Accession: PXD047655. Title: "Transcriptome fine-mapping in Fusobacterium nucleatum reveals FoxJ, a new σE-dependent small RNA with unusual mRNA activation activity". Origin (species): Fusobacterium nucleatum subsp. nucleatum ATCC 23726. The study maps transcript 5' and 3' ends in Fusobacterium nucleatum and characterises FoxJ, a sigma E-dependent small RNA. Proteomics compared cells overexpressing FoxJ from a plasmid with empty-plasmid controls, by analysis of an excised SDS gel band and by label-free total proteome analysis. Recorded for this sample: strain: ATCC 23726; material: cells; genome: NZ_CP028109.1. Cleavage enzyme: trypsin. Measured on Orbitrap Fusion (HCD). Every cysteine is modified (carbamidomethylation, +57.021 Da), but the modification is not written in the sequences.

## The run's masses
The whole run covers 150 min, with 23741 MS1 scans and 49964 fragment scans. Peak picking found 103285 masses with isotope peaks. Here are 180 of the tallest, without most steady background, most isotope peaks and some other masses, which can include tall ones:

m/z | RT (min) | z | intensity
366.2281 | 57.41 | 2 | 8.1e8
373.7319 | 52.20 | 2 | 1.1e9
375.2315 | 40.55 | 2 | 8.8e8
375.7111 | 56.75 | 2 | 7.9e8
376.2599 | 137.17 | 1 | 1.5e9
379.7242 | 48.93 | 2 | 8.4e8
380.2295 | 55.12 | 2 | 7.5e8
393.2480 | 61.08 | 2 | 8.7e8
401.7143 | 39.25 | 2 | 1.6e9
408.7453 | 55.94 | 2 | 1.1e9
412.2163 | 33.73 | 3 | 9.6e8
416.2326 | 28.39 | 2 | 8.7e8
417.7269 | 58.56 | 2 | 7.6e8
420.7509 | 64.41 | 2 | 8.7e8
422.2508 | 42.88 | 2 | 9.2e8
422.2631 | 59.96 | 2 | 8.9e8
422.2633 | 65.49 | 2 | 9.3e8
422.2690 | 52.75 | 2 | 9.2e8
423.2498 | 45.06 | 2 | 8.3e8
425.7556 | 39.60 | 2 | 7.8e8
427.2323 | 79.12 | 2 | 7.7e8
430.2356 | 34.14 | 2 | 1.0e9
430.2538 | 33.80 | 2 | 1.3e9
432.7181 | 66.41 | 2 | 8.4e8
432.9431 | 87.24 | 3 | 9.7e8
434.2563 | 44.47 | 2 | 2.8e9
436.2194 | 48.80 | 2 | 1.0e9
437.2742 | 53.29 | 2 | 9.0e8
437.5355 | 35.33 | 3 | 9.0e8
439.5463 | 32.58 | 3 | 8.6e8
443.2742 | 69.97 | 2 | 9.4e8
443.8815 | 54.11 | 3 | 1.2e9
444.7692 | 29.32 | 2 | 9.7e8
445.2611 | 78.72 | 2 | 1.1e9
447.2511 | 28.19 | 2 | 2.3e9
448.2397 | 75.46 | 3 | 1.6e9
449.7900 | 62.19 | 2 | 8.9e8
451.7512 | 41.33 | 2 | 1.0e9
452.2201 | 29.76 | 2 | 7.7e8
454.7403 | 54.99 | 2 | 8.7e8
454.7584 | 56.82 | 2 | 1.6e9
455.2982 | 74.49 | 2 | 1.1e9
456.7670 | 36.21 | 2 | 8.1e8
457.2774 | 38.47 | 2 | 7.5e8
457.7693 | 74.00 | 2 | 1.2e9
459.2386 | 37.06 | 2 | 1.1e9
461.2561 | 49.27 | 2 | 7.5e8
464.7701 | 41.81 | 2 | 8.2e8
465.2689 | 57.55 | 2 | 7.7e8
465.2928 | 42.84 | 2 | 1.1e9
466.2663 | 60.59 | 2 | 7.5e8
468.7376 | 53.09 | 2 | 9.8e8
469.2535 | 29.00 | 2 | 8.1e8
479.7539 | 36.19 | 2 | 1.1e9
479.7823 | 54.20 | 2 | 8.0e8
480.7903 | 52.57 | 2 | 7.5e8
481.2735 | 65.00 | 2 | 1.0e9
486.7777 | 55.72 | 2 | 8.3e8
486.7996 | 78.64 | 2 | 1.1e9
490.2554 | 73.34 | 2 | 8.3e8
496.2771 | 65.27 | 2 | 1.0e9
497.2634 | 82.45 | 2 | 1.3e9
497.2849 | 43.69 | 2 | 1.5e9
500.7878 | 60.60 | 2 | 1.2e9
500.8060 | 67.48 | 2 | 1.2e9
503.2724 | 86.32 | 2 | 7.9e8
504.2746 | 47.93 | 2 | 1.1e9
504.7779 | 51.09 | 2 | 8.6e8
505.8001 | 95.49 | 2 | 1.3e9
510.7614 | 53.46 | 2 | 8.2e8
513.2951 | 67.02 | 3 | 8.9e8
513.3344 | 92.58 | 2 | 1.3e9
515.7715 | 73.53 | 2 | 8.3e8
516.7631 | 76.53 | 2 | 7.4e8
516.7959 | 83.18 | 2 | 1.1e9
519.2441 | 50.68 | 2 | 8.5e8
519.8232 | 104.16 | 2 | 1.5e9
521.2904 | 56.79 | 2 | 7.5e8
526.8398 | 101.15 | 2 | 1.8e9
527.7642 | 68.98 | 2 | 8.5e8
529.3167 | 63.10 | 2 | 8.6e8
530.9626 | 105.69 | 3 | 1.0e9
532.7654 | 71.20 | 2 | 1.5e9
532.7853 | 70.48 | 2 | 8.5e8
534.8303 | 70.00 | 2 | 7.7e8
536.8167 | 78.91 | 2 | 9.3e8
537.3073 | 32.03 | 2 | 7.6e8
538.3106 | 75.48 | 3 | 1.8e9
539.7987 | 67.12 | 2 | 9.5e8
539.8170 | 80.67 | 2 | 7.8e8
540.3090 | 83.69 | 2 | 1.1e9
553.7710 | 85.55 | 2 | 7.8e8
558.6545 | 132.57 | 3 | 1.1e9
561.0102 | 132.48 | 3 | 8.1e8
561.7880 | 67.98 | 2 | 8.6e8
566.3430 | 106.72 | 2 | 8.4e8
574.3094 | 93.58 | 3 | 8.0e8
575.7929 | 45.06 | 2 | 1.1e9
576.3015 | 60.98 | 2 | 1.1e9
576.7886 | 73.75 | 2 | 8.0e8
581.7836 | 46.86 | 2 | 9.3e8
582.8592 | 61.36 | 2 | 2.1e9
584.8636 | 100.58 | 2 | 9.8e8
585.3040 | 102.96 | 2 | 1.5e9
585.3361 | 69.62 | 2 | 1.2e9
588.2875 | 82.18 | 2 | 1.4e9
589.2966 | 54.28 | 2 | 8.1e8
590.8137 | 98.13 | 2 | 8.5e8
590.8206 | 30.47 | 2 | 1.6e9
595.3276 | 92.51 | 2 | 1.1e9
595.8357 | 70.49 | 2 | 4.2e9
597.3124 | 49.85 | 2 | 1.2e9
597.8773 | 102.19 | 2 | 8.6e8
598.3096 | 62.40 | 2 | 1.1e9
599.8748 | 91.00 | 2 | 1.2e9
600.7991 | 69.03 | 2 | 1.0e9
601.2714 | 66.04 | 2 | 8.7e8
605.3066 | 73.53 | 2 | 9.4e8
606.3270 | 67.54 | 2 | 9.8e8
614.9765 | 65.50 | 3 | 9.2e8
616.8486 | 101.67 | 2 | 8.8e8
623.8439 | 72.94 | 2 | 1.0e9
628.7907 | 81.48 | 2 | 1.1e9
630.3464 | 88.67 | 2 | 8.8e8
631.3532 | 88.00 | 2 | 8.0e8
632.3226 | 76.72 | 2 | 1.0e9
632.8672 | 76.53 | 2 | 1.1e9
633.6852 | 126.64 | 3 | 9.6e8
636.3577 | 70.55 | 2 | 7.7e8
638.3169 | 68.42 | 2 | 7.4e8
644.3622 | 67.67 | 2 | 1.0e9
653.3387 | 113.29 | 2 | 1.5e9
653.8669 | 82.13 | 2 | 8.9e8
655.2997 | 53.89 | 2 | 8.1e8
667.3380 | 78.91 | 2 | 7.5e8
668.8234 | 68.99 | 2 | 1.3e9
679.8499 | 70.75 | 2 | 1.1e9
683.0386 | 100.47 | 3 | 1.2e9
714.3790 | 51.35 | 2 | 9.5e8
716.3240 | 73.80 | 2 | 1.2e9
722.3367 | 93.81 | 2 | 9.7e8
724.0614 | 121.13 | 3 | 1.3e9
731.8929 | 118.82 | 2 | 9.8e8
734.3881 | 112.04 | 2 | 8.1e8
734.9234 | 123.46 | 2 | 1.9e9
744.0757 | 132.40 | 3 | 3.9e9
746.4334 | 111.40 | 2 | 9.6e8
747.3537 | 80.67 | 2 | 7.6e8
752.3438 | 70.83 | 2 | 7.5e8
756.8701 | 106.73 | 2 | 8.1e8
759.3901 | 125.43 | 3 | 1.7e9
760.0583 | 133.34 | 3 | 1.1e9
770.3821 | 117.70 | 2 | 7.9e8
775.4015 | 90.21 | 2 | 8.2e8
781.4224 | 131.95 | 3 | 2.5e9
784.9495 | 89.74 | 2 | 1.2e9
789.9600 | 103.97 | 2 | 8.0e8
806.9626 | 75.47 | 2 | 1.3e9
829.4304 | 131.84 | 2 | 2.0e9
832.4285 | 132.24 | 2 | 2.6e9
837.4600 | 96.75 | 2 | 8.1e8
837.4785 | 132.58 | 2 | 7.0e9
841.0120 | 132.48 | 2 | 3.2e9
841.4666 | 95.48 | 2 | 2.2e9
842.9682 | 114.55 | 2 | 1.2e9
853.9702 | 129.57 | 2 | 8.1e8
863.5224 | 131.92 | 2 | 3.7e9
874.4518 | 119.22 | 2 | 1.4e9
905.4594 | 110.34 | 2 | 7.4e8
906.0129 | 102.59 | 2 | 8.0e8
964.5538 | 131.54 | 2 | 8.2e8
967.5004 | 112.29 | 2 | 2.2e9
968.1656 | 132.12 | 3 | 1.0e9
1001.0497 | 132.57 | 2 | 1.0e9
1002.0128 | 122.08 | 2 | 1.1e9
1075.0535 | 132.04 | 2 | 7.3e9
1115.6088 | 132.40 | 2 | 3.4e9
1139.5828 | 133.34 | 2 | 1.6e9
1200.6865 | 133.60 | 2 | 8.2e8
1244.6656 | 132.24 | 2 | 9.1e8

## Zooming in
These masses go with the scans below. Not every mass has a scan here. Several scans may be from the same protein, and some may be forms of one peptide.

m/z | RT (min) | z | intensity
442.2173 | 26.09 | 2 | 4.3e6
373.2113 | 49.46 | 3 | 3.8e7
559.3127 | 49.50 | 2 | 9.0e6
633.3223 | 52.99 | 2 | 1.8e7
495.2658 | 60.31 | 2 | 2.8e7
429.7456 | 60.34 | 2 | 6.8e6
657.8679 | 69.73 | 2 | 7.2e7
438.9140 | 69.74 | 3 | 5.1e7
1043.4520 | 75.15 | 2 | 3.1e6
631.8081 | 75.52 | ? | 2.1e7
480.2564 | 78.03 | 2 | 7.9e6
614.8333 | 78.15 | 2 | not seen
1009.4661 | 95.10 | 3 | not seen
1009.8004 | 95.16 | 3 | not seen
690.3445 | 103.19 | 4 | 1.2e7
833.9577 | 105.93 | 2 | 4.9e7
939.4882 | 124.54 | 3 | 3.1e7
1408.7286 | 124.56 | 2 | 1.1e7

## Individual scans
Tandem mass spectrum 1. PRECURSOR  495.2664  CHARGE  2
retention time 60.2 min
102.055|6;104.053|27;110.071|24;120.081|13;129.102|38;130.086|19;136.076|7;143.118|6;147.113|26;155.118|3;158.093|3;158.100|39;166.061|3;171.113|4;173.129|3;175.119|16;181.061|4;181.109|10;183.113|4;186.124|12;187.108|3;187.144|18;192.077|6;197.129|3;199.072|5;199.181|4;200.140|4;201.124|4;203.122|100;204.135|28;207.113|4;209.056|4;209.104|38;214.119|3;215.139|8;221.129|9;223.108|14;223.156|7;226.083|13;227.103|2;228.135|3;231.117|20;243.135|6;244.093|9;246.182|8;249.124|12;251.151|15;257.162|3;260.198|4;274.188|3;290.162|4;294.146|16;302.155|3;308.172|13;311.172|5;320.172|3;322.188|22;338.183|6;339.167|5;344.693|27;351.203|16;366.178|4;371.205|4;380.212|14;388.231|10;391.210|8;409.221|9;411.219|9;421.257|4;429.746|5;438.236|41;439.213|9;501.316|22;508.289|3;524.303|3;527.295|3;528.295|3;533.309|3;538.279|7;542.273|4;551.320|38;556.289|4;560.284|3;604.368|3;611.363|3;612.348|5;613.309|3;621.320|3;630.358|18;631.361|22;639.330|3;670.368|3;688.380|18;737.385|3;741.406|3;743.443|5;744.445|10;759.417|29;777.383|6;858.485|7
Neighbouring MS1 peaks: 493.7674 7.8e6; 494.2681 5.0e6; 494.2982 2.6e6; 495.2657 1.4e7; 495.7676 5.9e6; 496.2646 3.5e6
Proposed peptide: MVAHLSFGK, probability 99%
From: Formiminotransferase-cyclodeaminase (HMPREF0397_0587, D5RBK2)
Peaks accounted for: imm(M) (104.053); imm(H) (110.071); imm(F) (120.081); y1-18 (129.102); y1-17 (130.086); internal-VA-28 (143.118); y1 (147.113); internal-VA (171.113); internal-LS-28 (173.129); internal-AH-28 (181.109); internal-LS-18 (183.113); y2-18 (186.124); y2-17 (187.108); internal-LS (201.124); a2 (203.122); y2 (204.135); internal-AH (209.104); internal-HL-28 (223.156); b2 (231.117); internal-HL (251.151); b3 (302.155); internal-VAH (308.172); b6^2 (320.172); internal-AHL (322.188); internal-HLS (338.183); y6^2 (344.693); y3 (351.203); y7-18^2 (371.205); y7^2 (380.212); internal-AHLS (409.221); a4 (411.219); internal-VAHL (421.257); y8^2 (429.746); y4 (438.236); b4 (439.213); y5-18 (533.309); y5 (551.320); b6-18 (621.320); b6 (639.330); y6-18 (670.368); y6 (688.380); y7-18 (741.406); y7 (759.417); y8 (858.485)
Likely also present: ENIEINVR (2+, m/z 493.77): y1 (175.119); b2 (244.093); y2 (274.188); y3 (388.231); y4 (501.316); y5 (630.358); y6 (743.443)

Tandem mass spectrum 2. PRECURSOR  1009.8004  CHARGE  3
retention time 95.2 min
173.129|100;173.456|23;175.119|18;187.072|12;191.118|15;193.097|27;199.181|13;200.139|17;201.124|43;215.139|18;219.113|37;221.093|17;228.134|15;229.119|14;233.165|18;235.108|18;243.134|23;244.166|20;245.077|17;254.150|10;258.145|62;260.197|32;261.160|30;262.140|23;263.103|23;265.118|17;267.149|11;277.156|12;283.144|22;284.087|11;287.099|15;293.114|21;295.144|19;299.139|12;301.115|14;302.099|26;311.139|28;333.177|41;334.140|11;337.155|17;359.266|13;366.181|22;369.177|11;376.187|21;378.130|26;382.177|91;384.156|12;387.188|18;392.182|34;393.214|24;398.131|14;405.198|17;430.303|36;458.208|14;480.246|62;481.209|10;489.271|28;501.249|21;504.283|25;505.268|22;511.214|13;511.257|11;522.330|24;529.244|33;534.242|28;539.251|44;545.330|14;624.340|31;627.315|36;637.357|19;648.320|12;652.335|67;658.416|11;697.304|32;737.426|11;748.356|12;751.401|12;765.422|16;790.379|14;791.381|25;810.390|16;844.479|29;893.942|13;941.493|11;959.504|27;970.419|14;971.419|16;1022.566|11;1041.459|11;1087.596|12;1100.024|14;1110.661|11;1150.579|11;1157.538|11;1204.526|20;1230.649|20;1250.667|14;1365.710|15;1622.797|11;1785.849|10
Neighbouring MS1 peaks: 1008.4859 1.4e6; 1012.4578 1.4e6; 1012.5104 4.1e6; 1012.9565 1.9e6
Proposed peptide: SIGYYEN(+0.98)GNLEYEENYKDGELDGLIK as its M+1 isotope, probability 90%
From: MORN repeat protein (HMPREF0397_0588, D5RBK3)
Peaks accounted for: a2 (173.129); b2 (201.124); b3 (258.145); y2 (260.197); y4 (430.303); y5 (545.330); y6 (658.416); y8 (844.479); y9-18 (941.493); y9 (959.504); y10 (1087.596); y19^2 (1100.024); y20^2 (1157.538); y11 (1250.667); y14 (1622.797); y15 (1785.849)

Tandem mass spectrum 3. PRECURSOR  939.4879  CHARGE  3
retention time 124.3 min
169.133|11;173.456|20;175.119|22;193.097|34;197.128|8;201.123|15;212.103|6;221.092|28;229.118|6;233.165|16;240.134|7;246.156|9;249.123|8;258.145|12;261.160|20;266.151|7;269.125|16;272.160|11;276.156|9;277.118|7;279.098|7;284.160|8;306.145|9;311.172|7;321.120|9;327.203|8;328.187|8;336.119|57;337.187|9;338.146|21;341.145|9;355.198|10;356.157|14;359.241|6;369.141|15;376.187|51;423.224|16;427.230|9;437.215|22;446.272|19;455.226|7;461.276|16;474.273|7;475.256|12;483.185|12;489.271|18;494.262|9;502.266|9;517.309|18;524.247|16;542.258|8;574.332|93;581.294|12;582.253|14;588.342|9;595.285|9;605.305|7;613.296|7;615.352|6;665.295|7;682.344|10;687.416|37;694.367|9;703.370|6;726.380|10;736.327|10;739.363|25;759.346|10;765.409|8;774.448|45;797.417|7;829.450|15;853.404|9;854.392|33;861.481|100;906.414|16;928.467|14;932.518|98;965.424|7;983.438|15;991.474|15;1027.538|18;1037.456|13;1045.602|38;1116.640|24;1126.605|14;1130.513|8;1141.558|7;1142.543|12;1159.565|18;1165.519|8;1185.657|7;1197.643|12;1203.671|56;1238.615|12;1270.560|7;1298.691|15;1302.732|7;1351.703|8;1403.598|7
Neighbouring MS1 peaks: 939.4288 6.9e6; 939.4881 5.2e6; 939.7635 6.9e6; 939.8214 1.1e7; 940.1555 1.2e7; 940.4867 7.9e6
Proposed peptide: FLDIVDSNSPAPGGGSVSALASSLGASLAR, probability 99%
From: Formiminotransferase-cyclodeaminase (HMPREF0397_0587, D5RBK2)
Peaks accounted for: y1 (175.119); internal-SL (201.123); internal-PGG (212.103); internal-LD (229.118); a2 (233.165); internal-VSA-18 (240.134); y2 (246.156); internal-VSA (258.145); b2 (261.160); internal-PAP (266.151); internal-PGGG (269.125); internal-SAL (272.160); internal-DIV (328.187); internal-PGGGS (356.157); y3 (359.241); b3 (376.187); internal-PAPGGG (437.215); y4 (446.272); internal-PGGGSV (455.226); a4 (461.276); b4 (489.271); y5 (517.309); y6 (574.332); b5 (588.342); y7 (687.416); b6 (703.370); y8 (774.448); y19^2 (829.450); y9 (861.481); y10 (932.518); b9 (991.474); y11 (1045.602); y12 (1116.640); b11-18 (1141.558); b11-17 (1142.543); b11 (1159.565); y13-18 (1185.657); y13 (1203.671); b12-18 (1238.615); y14 (1302.732)

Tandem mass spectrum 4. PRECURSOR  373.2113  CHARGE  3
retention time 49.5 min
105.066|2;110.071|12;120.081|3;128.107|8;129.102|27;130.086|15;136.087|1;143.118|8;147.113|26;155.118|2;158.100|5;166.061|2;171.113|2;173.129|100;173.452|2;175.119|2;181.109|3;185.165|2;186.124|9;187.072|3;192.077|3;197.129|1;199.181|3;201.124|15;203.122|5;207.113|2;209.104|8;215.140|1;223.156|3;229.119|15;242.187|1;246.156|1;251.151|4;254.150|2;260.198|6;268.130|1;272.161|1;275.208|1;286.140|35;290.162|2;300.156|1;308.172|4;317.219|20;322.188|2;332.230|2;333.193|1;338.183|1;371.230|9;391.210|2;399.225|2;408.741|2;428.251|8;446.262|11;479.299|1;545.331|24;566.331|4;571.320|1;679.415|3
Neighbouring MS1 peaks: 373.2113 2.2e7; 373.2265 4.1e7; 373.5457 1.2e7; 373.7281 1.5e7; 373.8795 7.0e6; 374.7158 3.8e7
Against scan 1, the neutral mass is about 128.09 Da heavier. The peaks in common include that scan's y1. Moved by the same mass, divided by the ion's charge: scan 1's y2 to 332.230 (y3 here), y3 to 479.299 (y4 here), y4 to 566.331 (y5 here), y5 to 679.415 (y6 here), y6^2 to 408.741 (y7^2 here).
Proposed peptide: MVAHLSFGKK, probability 99%
From: Formiminotransferase-cyclodeaminase (HMPREF0397_0587, D5RBK2)
Peaks accounted for: imm(H) (110.071); imm(F) (120.081); y1-18 (129.102); y1-17 (130.086); y1 (147.113); a2 (203.122); y2 (275.208); y3 (332.230); y7^2 (408.741); y4 (479.299); y5 (566.331); y6 (679.415)

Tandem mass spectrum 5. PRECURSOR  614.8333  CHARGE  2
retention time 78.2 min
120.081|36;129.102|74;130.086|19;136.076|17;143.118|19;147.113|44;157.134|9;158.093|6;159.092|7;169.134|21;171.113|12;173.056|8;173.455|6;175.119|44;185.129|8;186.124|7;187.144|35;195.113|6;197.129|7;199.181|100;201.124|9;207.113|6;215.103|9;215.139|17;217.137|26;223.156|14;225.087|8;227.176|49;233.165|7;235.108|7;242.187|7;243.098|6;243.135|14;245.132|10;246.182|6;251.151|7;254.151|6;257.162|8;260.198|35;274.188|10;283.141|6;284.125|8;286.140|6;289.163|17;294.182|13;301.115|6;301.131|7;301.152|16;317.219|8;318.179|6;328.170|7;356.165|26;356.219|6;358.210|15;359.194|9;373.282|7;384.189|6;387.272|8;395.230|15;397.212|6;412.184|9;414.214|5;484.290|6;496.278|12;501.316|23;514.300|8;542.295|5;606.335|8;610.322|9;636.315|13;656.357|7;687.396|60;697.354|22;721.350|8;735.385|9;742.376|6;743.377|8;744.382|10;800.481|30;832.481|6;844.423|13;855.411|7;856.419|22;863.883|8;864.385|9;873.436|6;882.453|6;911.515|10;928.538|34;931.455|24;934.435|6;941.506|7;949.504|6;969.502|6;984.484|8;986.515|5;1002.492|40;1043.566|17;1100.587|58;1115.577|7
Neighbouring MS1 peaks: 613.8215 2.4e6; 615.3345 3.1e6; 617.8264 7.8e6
Proposed peptide: ILASFSNTTFK, probability 99%
From: MORN repeat protein (HMPREF0397_0588, D5RBK3)
Peaks accounted for: imm(F) (120.081); y1-18 (129.102); y1-17 (130.086); y1 (147.113); a2 (199.181); b2 (227.176); y2 (294.182); y3 (395.230); y4 (496.278); b5-18 (514.300); y5 (610.322); y6 (697.354); y7 (844.423); y8 (931.455); y9-18 (984.484); y9 (1002.492); y10 (1115.577)

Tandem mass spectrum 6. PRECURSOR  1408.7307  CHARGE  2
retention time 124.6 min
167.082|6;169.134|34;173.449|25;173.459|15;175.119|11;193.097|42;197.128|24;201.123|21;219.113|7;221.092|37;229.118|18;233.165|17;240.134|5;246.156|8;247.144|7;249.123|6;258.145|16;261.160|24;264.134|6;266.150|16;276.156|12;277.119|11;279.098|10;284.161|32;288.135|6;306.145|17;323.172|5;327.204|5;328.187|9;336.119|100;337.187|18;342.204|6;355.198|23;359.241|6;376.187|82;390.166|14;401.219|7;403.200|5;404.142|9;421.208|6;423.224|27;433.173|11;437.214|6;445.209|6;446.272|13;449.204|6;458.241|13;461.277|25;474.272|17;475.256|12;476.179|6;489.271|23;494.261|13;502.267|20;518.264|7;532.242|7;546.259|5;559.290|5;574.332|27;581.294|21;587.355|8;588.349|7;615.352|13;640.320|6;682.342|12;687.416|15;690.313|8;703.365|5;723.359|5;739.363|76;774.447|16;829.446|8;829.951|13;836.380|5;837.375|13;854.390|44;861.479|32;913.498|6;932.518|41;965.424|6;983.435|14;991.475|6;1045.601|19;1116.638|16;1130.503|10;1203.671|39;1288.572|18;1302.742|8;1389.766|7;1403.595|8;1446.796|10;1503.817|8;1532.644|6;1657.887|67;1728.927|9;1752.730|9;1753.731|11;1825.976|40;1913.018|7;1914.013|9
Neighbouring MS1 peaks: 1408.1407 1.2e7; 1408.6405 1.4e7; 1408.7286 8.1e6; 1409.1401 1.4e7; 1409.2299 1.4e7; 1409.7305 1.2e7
The same neutral mass as scan 3, at another charge and at about the same time. The peaks in common include that scan's y8, y9, y10, y11, y12, y13, y14 and y19^2.
Proposed peptide: FLDIVDSNSPAPGGGSVSALASSLGASLAR, probability 99%
From: Formiminotransferase-cyclodeaminase (HMPREF0397_0587, D5RBK2)
Peaks accounted for: y1 (175.119); a2 (233.165); internal-VSA-18 (240.134); y2 (246.156); internal-VSA (258.145); b2 (261.160); internal-PAP (266.150); internal-PAPG (323.172); internal-DIV (328.187); internal-LDI (342.204); y3 (359.241); b3 (376.187); internal-DSNS (404.142); internal-PAPGGG (437.214); y4 (446.272); a4 (461.277); b4 (489.271); y6 (574.332); y7 (687.416); b6 (703.365); y8 (774.447); y19^2 (829.446); y19^2 13C (829.951); y9 (861.479); y21^2 (913.498); y10 (932.518); b9 (991.475); y11 (1045.601); y12 (1116.638); y13 (1203.671); y14 (1302.742); y15 (1389.766); y16 (1446.796); y17 (1503.817); y19 (1657.887); y20 (1728.927); y21 (1825.976); y22 (1913.018); y22 13C (1914.013)

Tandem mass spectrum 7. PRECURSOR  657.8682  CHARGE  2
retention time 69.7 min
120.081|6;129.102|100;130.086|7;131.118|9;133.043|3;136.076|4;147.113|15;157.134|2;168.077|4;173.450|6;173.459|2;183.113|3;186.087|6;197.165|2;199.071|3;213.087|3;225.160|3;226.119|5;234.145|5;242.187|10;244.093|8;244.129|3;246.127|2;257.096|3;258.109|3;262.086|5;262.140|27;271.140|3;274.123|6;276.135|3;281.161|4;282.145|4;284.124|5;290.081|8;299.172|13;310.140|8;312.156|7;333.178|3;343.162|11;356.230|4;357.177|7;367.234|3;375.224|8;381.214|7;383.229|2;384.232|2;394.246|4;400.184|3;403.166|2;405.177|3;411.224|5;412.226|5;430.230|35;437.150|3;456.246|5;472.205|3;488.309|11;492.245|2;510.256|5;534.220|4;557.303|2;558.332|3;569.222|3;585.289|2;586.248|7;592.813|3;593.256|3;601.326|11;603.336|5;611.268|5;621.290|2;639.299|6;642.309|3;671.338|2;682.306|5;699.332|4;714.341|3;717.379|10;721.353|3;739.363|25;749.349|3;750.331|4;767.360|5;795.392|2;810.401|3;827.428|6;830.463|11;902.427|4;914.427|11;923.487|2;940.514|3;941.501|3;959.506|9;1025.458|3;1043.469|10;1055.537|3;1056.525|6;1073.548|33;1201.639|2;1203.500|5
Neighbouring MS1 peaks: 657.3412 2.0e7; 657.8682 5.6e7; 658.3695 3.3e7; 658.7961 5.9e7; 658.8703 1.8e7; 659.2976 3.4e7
Proposed peptide: IKNELNDLIDK, probability 99%
From: Formiminotransferase-cyclodeaminase (HMPREF0397_0587, D5RBK2)
Peaks accounted for: y1-18 (129.102); y1-17 (130.086); y1 (147.113); b2-17 (225.160); b2 (242.187); y2-18 (244.129); y2 (262.140); internal-LND (343.162); b3 (356.230); internal-NEL (357.177); y3 (375.224); internal-LNDL (456.246); internal-ELND (472.205); y4 (488.309); y10-17^2 (592.813); y10^2 (601.326); y5 (603.336); y6 (717.379); b7-17 (810.401); b7 (827.428); y7 (830.463); b8-17 (923.487); b8 (940.514); y8-18 (941.501); y8 (959.506); y9-18 (1055.537); y9-17 (1056.525); y9 (1073.548); y10 (1201.639)
Likely also present: ICEFQEEFSK (2+, m/z 658.80): y2 (234.145); b2 (274.123); y3 (381.214); b3 (403.166); y4 (510.256); y5 (639.299); y6 (767.360); y7 (914.427); y8 (1043.469); y9 (1203.500)

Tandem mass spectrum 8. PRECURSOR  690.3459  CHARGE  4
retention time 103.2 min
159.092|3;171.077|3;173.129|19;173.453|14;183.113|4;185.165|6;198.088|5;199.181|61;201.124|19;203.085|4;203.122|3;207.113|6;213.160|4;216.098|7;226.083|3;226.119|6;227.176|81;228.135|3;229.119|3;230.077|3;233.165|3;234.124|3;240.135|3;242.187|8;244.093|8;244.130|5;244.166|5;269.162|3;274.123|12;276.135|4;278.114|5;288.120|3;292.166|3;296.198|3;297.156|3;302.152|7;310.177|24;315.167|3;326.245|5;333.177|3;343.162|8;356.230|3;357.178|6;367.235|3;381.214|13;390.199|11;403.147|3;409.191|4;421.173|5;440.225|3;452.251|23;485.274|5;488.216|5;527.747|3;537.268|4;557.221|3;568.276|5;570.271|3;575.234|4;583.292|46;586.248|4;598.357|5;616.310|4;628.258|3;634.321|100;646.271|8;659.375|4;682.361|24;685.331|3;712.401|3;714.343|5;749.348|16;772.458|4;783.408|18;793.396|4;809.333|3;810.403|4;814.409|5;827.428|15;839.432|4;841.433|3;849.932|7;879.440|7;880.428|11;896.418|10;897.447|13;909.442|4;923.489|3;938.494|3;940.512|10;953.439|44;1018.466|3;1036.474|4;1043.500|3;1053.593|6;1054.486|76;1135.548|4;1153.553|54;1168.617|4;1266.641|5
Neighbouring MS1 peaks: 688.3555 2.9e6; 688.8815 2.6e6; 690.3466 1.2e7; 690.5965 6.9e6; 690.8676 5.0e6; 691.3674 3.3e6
Relative to scan 7, the neutral mass is about 1443.63 Da heavier. Recurring here: scan 7's b2, b3, b7 and b8.
Proposed peptide: IKNELNDLIDKDSEAYNTVMAAYK, probability 99%
From: Formiminotransferase-cyclodeaminase (HMPREF0397_0587, D5RBK2)
Peaks accounted for: b2 (242.187); internal-MAA (274.123); internal-SEA (288.120); y2-18 (292.166); internal-NTV-18 (297.156); internal-VMA (302.152); y2 (310.177); internal-NTV (315.167); internal-LND (343.162); b3 (356.230); internal-NEL (357.178); y3 (381.214); internal-DSEA (403.147); y8-18^2 (440.225); y4 (452.251); b4 (485.274); y5 (583.292); b5 (598.357); y6 (682.361); b6 (712.401); y7 (783.408); b21^3 (793.396); b7-17 (810.403); b14^2 (814.409); b7 (827.428); b15^2 (849.932); y8-18 (879.440); y8-17 (880.428); y8 (897.447); b8-17 (923.489); b8 (940.512); b9 (1053.593); b10 (1168.617)
Likely also present: ILVTGFDPFGGEK (2+, m/z 690.36): b2 (227.176); b3 (326.245); y3 (333.177); y4 (390.199); y5 (537.268); y6 (634.321); y7 (749.348); y8 (896.418); y9 (953.439); y10 (1054.486); y11 (1153.553); y12 (1266.641)

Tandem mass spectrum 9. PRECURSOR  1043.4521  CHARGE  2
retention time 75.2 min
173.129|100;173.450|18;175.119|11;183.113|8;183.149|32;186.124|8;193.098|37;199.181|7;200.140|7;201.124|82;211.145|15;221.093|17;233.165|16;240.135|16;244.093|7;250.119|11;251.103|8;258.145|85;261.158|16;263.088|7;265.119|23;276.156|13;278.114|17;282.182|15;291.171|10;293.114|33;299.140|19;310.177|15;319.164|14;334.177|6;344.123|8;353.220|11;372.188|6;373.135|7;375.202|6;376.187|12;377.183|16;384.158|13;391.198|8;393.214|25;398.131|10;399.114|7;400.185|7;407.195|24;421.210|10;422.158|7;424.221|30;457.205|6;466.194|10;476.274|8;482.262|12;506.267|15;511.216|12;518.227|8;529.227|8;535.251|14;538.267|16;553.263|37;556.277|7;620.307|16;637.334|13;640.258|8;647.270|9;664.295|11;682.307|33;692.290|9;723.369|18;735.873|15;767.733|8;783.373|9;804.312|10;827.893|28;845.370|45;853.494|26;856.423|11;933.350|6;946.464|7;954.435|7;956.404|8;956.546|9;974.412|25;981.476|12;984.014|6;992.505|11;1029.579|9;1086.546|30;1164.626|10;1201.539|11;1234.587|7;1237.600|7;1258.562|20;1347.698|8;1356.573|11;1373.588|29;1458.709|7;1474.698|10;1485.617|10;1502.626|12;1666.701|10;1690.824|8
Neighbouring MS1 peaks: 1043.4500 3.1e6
Proposed peptide: SIGYYEN(+0.98)GNLEYEENYK, probability 99%
From: MORN repeat protein (HMPREF0397_0588, D5RBK3)
Peaks accounted for: a2 (173.129); b2-18 (183.113); internal-GY-28 (193.098); b2 (201.124); internal-GY (221.093); b3-18 (240.135); internal-EN (244.093); internal-NY-28 (250.119); b3 (258.145); internal-YE-28 (265.119); internal-NY (278.114); internal-YE (293.114); y2 (310.177); internal-IGY (334.177); internal-EEN (373.135); internal-GYY (384.158); a4 (393.214); internal-N(+0.98)GNL (400.185); y3-17 (407.195); b4 (421.210); internal-EYE (422.158); y3 (424.221); y4-18 (535.251); y4 (553.263); y5-18 (664.295); y5 (682.307); y6 (845.370); y7-18 (956.404); y7 (974.412); y9 (1201.539); y10 (1258.562); y11-17 (1356.573); y11 (1373.588); y12-17 (1485.617); y12 (1502.626)

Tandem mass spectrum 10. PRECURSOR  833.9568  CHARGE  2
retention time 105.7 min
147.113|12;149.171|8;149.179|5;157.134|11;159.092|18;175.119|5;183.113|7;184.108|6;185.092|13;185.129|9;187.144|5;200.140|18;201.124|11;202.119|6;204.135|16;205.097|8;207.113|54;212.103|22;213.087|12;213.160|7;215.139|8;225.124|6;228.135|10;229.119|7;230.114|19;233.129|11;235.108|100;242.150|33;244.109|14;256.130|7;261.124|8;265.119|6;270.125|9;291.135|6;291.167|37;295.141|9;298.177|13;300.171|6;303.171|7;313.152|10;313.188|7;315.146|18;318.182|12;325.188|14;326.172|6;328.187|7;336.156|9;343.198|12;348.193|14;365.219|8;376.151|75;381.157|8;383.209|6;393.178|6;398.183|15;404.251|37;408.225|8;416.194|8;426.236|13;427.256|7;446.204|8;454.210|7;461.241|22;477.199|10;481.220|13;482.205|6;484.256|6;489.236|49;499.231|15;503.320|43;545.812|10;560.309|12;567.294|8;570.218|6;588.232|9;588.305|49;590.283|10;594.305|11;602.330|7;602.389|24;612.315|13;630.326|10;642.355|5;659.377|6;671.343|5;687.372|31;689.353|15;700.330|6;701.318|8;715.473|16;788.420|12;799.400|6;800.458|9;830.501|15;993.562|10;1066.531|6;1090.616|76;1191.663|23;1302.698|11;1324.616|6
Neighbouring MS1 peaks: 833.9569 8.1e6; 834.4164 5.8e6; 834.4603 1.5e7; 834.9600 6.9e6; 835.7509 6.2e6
Proposed peptide: YAIQTPYDIVVLSGK, probability 99%
From: Formiminotransferase-cyclodeaminase (HMPREF0397_0587, D5RBK2)
Peaks accounted for: y1 (147.113); y2 (204.135); a2 (207.113); b2 (235.108); y3 (291.167); internal-AIQ (313.188); internal-IQT-18 (325.188); internal-DIV (328.187); internal-IQT (343.198); b3 (348.193); internal-PYD (376.151); y4 (404.251); internal-DIVV (427.256); internal-TPYD (477.199); internal-PYDI (489.236); y5 (503.320); y10^2 (545.812); internal-PYDIV (588.305); y6 (602.389); internal-PYDIVV (687.372); y7 (715.473); y8 (830.501); y9 (993.562); y10 (1090.616); y11 (1191.663); y12-17 (1302.698)

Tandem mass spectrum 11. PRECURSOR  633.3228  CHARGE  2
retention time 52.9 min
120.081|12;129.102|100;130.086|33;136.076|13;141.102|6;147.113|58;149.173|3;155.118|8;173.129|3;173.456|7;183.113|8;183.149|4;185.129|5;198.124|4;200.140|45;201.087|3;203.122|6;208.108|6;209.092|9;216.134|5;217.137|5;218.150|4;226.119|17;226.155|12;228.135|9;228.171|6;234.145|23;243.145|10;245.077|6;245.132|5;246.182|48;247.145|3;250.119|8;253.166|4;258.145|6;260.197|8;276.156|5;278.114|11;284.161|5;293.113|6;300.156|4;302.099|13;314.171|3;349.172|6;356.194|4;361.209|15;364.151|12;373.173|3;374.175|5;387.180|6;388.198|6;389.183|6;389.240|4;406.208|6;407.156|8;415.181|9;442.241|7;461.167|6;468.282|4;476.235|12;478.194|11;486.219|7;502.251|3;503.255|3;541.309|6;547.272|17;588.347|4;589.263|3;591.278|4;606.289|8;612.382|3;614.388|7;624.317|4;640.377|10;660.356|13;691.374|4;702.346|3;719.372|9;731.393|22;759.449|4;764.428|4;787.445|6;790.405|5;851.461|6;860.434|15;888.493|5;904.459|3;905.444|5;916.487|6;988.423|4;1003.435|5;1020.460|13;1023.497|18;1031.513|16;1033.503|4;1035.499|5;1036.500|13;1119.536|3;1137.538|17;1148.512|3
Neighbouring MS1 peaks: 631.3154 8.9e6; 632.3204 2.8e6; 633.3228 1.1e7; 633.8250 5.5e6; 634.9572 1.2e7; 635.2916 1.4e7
Proposed peptide: KNYEALADDVK, probability 99%
From: Formiminotransferase-cyclodeaminase (HMPREF0397_0587, D5RBK2)
Peaks accounted for: y1-18 (129.102); y1-17 (130.086); imm(Y) (136.076); y1 (147.113); b2-17 (226.119); y2-18 (228.171); b2 (243.145); y2 (246.182); internal-LAD (300.156); internal-ADD (302.099); internal-EAL (314.171); y3 (361.209); internal-YEA (364.151); b3-18 (388.198); b3-17 (389.183); b3 (406.208); internal-NYE (407.156); internal-LADD (415.181); y4 (476.235); internal-NYEA (478.194); y5 (547.272); b5-17 (589.263); b5 (606.289); precursor-18^2 (624.317); y6 (660.356); a6 (691.374); b6-17 (702.346); b6 (719.372); y7 (731.393); b7 (790.405); y8 (860.434); b8 (905.444); b9-17 (1003.435); b9 (1020.460); y9 (1023.497); b10 (1119.536); y10 (1137.538)

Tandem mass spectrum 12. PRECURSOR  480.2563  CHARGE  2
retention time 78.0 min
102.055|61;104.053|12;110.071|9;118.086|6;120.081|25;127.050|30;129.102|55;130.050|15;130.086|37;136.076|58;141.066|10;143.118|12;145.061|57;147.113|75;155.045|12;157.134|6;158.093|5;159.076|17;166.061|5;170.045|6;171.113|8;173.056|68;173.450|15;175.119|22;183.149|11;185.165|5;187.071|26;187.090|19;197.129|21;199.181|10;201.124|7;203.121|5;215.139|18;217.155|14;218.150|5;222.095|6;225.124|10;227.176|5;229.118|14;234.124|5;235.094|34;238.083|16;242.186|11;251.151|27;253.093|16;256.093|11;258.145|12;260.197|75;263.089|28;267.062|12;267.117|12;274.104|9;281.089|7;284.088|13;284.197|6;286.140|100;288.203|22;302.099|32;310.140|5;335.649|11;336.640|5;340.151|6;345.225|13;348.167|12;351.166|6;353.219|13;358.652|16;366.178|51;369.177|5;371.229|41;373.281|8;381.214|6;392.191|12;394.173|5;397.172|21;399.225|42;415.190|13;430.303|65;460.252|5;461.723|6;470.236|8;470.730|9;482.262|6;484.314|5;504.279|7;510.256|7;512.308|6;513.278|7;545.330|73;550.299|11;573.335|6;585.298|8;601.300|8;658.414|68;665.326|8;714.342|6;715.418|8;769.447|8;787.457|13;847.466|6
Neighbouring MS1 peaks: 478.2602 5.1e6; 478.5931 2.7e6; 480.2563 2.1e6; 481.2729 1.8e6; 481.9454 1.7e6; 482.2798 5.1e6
Proposed peptide: DGELDGLIK, probability 99%
From: MORN repeat protein (HMPREF0397_0588, D5RBK3)
Peaks accounted for: imm(E) (102.055); y1-18 (129.102); y1-17 (130.086); a2 (145.061); y1 (147.113); b2-18 (155.045); b2 (173.056); y2-18 (242.186); y2 (260.197); a3 (274.104); b3-18 (284.088); internal-GLI (284.197); internal-LDG (286.140); b3 (302.099); y3 (373.281); b4-18 (397.172); internal-LDGL (399.225); y4 (430.303); y5 (545.330); y6 (658.414); y7-18 (769.447); y7 (787.457)

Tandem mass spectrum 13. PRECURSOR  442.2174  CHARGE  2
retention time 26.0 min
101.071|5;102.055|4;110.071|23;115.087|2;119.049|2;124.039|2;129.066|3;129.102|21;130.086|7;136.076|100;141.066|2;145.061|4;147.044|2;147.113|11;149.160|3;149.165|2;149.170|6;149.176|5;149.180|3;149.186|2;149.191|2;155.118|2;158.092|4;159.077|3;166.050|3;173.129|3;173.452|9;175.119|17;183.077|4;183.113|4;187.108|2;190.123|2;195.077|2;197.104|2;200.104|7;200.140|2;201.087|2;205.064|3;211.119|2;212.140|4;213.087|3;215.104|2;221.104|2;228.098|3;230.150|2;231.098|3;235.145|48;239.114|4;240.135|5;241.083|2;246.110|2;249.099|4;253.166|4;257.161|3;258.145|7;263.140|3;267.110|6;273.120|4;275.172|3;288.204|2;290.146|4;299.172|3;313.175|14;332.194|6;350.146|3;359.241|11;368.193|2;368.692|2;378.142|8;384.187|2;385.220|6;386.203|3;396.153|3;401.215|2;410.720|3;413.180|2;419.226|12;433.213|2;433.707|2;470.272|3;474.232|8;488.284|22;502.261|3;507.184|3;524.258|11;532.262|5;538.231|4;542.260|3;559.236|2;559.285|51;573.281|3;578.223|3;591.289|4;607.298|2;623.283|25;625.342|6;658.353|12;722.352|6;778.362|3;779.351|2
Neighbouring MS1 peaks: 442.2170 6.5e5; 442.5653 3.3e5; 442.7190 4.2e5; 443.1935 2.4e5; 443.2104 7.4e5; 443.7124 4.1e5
Proposed peptide: no confident match

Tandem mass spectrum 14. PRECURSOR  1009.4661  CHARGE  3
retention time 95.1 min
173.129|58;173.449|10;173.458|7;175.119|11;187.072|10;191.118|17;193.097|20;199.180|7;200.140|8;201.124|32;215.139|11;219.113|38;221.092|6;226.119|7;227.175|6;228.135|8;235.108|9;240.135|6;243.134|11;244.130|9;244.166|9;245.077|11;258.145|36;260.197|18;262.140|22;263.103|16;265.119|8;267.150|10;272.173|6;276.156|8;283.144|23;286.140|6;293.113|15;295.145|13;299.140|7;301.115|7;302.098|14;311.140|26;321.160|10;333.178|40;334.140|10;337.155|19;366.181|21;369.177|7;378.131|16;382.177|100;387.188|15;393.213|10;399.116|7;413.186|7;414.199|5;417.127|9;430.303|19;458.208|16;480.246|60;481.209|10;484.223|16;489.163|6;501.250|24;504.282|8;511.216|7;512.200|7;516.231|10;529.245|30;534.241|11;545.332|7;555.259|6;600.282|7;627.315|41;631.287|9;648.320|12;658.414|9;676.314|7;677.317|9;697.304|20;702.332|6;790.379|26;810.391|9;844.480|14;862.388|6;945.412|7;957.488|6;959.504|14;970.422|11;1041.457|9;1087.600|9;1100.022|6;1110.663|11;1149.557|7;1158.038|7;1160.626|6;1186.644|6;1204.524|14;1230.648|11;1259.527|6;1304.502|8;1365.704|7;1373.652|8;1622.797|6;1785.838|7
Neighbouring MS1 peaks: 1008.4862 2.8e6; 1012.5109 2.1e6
Compared with scan 9, the neutral mass is about 940.49 Da heavier. The peaks in common include that scan's b2 and b3. Moved by the same mass: scan 9's y5 to 1622.797 (y14 here).
Proposed peptide: SIGYYEN(+0.98)GNLEYEENYKDGELDGLIK, probability 80%
From: MORN repeat protein (HMPREF0397_0588, D5RBK3), if the peptide is right
Peaks accounted for: a2 (173.129); b2 (201.124); b3-18 (240.135); b3 (258.145); y2 (260.197); y4 (430.303); y5 (545.332); y6 (658.414); y8 (844.480); y9 (959.504); y10 (1087.600); y19^2 (1100.022); y14 (1622.797)

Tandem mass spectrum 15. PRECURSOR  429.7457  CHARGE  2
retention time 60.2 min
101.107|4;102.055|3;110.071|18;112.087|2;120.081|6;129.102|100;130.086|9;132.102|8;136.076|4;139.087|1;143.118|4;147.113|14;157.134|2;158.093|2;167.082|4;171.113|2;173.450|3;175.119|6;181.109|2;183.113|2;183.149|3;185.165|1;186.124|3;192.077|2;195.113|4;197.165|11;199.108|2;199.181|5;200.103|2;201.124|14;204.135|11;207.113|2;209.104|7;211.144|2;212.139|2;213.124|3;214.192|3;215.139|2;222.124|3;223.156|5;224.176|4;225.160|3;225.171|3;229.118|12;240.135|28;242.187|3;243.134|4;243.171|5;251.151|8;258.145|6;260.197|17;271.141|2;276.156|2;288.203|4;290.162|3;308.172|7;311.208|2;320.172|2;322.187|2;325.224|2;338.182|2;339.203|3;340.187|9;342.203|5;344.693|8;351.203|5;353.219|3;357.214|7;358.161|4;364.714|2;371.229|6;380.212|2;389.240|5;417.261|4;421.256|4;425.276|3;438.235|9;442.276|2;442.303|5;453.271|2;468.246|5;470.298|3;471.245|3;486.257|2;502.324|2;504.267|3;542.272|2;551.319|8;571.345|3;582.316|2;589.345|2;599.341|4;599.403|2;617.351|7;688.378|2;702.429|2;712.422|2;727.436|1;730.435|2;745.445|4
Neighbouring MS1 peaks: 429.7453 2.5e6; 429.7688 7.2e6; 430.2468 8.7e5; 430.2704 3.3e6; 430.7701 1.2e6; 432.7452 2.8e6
Against scan 1, this peptide measures about 131.04 Da lighter. The two peak together, so the shorter may have broken off the longer in the ion source. Shared peaks include that scan's y1, y2, y3, y4, y5, y6, y6^2 and y7^2. Moved by the same mass: scan 1's b3 to 171.113 (b2 here), b4 to 308.172 (b3 here).
Proposed peptide: VAHLSFGK, probability 99%
From: Formiminotransferase-cyclodeaminase (HMPREF0397_0587, D5RBK2)
Peaks accounted for: imm(K) (101.107); imm(H) (110.071); imm(F) (120.081); y1-18 (129.102); y1-17 (130.086); a2 (143.118); y1 (147.113); b2 (171.113); y2-18 (186.124); y2 (204.135); b3-18 (290.162); b3 (308.172); internal-HLS-18 (320.172); internal-AHL (322.187); internal-HLS (338.182); y6^2 (344.693); y3 (351.203); y7^2 (380.212); b4 (421.256); y4 (438.235); y5 (551.319); y6 (688.378)

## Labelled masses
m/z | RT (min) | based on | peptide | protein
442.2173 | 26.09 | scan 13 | unknown | -
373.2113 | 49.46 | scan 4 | MVAHLSFGKK | Formiminotransferase-cyclodeaminase (D5RBK2)
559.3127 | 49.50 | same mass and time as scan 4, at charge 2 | MVAHLSFGKK | Formiminotransferase-cyclodeaminase (D5RBK2)
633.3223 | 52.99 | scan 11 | KNYEALADDVK | Formiminotransferase-cyclodeaminase (D5RBK2)
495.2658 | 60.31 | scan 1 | MVAHLSFGK | Formiminotransferase-cyclodeaminase (D5RBK2)
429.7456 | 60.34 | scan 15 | VAHLSFGK | Formiminotransferase-cyclodeaminase (D5RBK2)
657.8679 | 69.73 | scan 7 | IKNELNDLIDK | Formiminotransferase-cyclodeaminase (D5RBK2)
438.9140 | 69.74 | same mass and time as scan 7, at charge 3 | IKNELNDLIDK | Formiminotransferase-cyclodeaminase (D5RBK2)
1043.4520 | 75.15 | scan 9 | SIGYYEN(+0.98)GNLEYEENYK | MORN repeat protein (D5RBK3)
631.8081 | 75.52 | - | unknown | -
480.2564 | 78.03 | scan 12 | DGELDGLIK | MORN repeat protein (D5RBK3)
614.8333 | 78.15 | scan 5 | ILASFSNTTFK | MORN repeat protein (D5RBK3)
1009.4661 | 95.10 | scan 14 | SIGYYEN(+0.98)GNLEYEENYKDGELDGLIK (uncertain) | MORN repeat protein (D5RBK3), if the peptide is right
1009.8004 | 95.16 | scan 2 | SIGYYEN(+0.98)GNLEYEENYKDGELDGLIK as its M+1 isotope | MORN repeat protein (D5RBK3)
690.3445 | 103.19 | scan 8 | IKNELNDLIDKDSEAYNTVMAAYK | Formiminotransferase-cyclodeaminase (D5RBK2)
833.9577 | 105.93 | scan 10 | YAIQTPYDIVVLSGK | Formiminotransferase-cyclodeaminase (D5RBK2)
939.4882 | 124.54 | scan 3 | FLDIVDSNSPAPGGGSVSALASSLGASLAR | Formiminotransferase-cyclodeaminase (D5RBK2)
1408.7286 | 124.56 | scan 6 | FLDIVDSNSPAPGGGSVSALASSLGASLAR | Formiminotransferase-cyclodeaminase (D5RBK2)

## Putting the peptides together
- Scans 1, 3, 4, 6, 7, 8, 10, 11 and 15: 8 peptides of Formiminotransferase-cyclodeaminase (HMPREF0397_0587, D5RBK2). These scans cover residues 11-60, 73-96 and 118-132 of its 212 residues.
- Scans 2, 5, 9 and 12: 4 peptides of MORN repeat protein (HMPREF0397_0588, D5RBK3). These scans cover residues 101-126 and 328-338 of its 351 residues. Scan 14 may belong here too.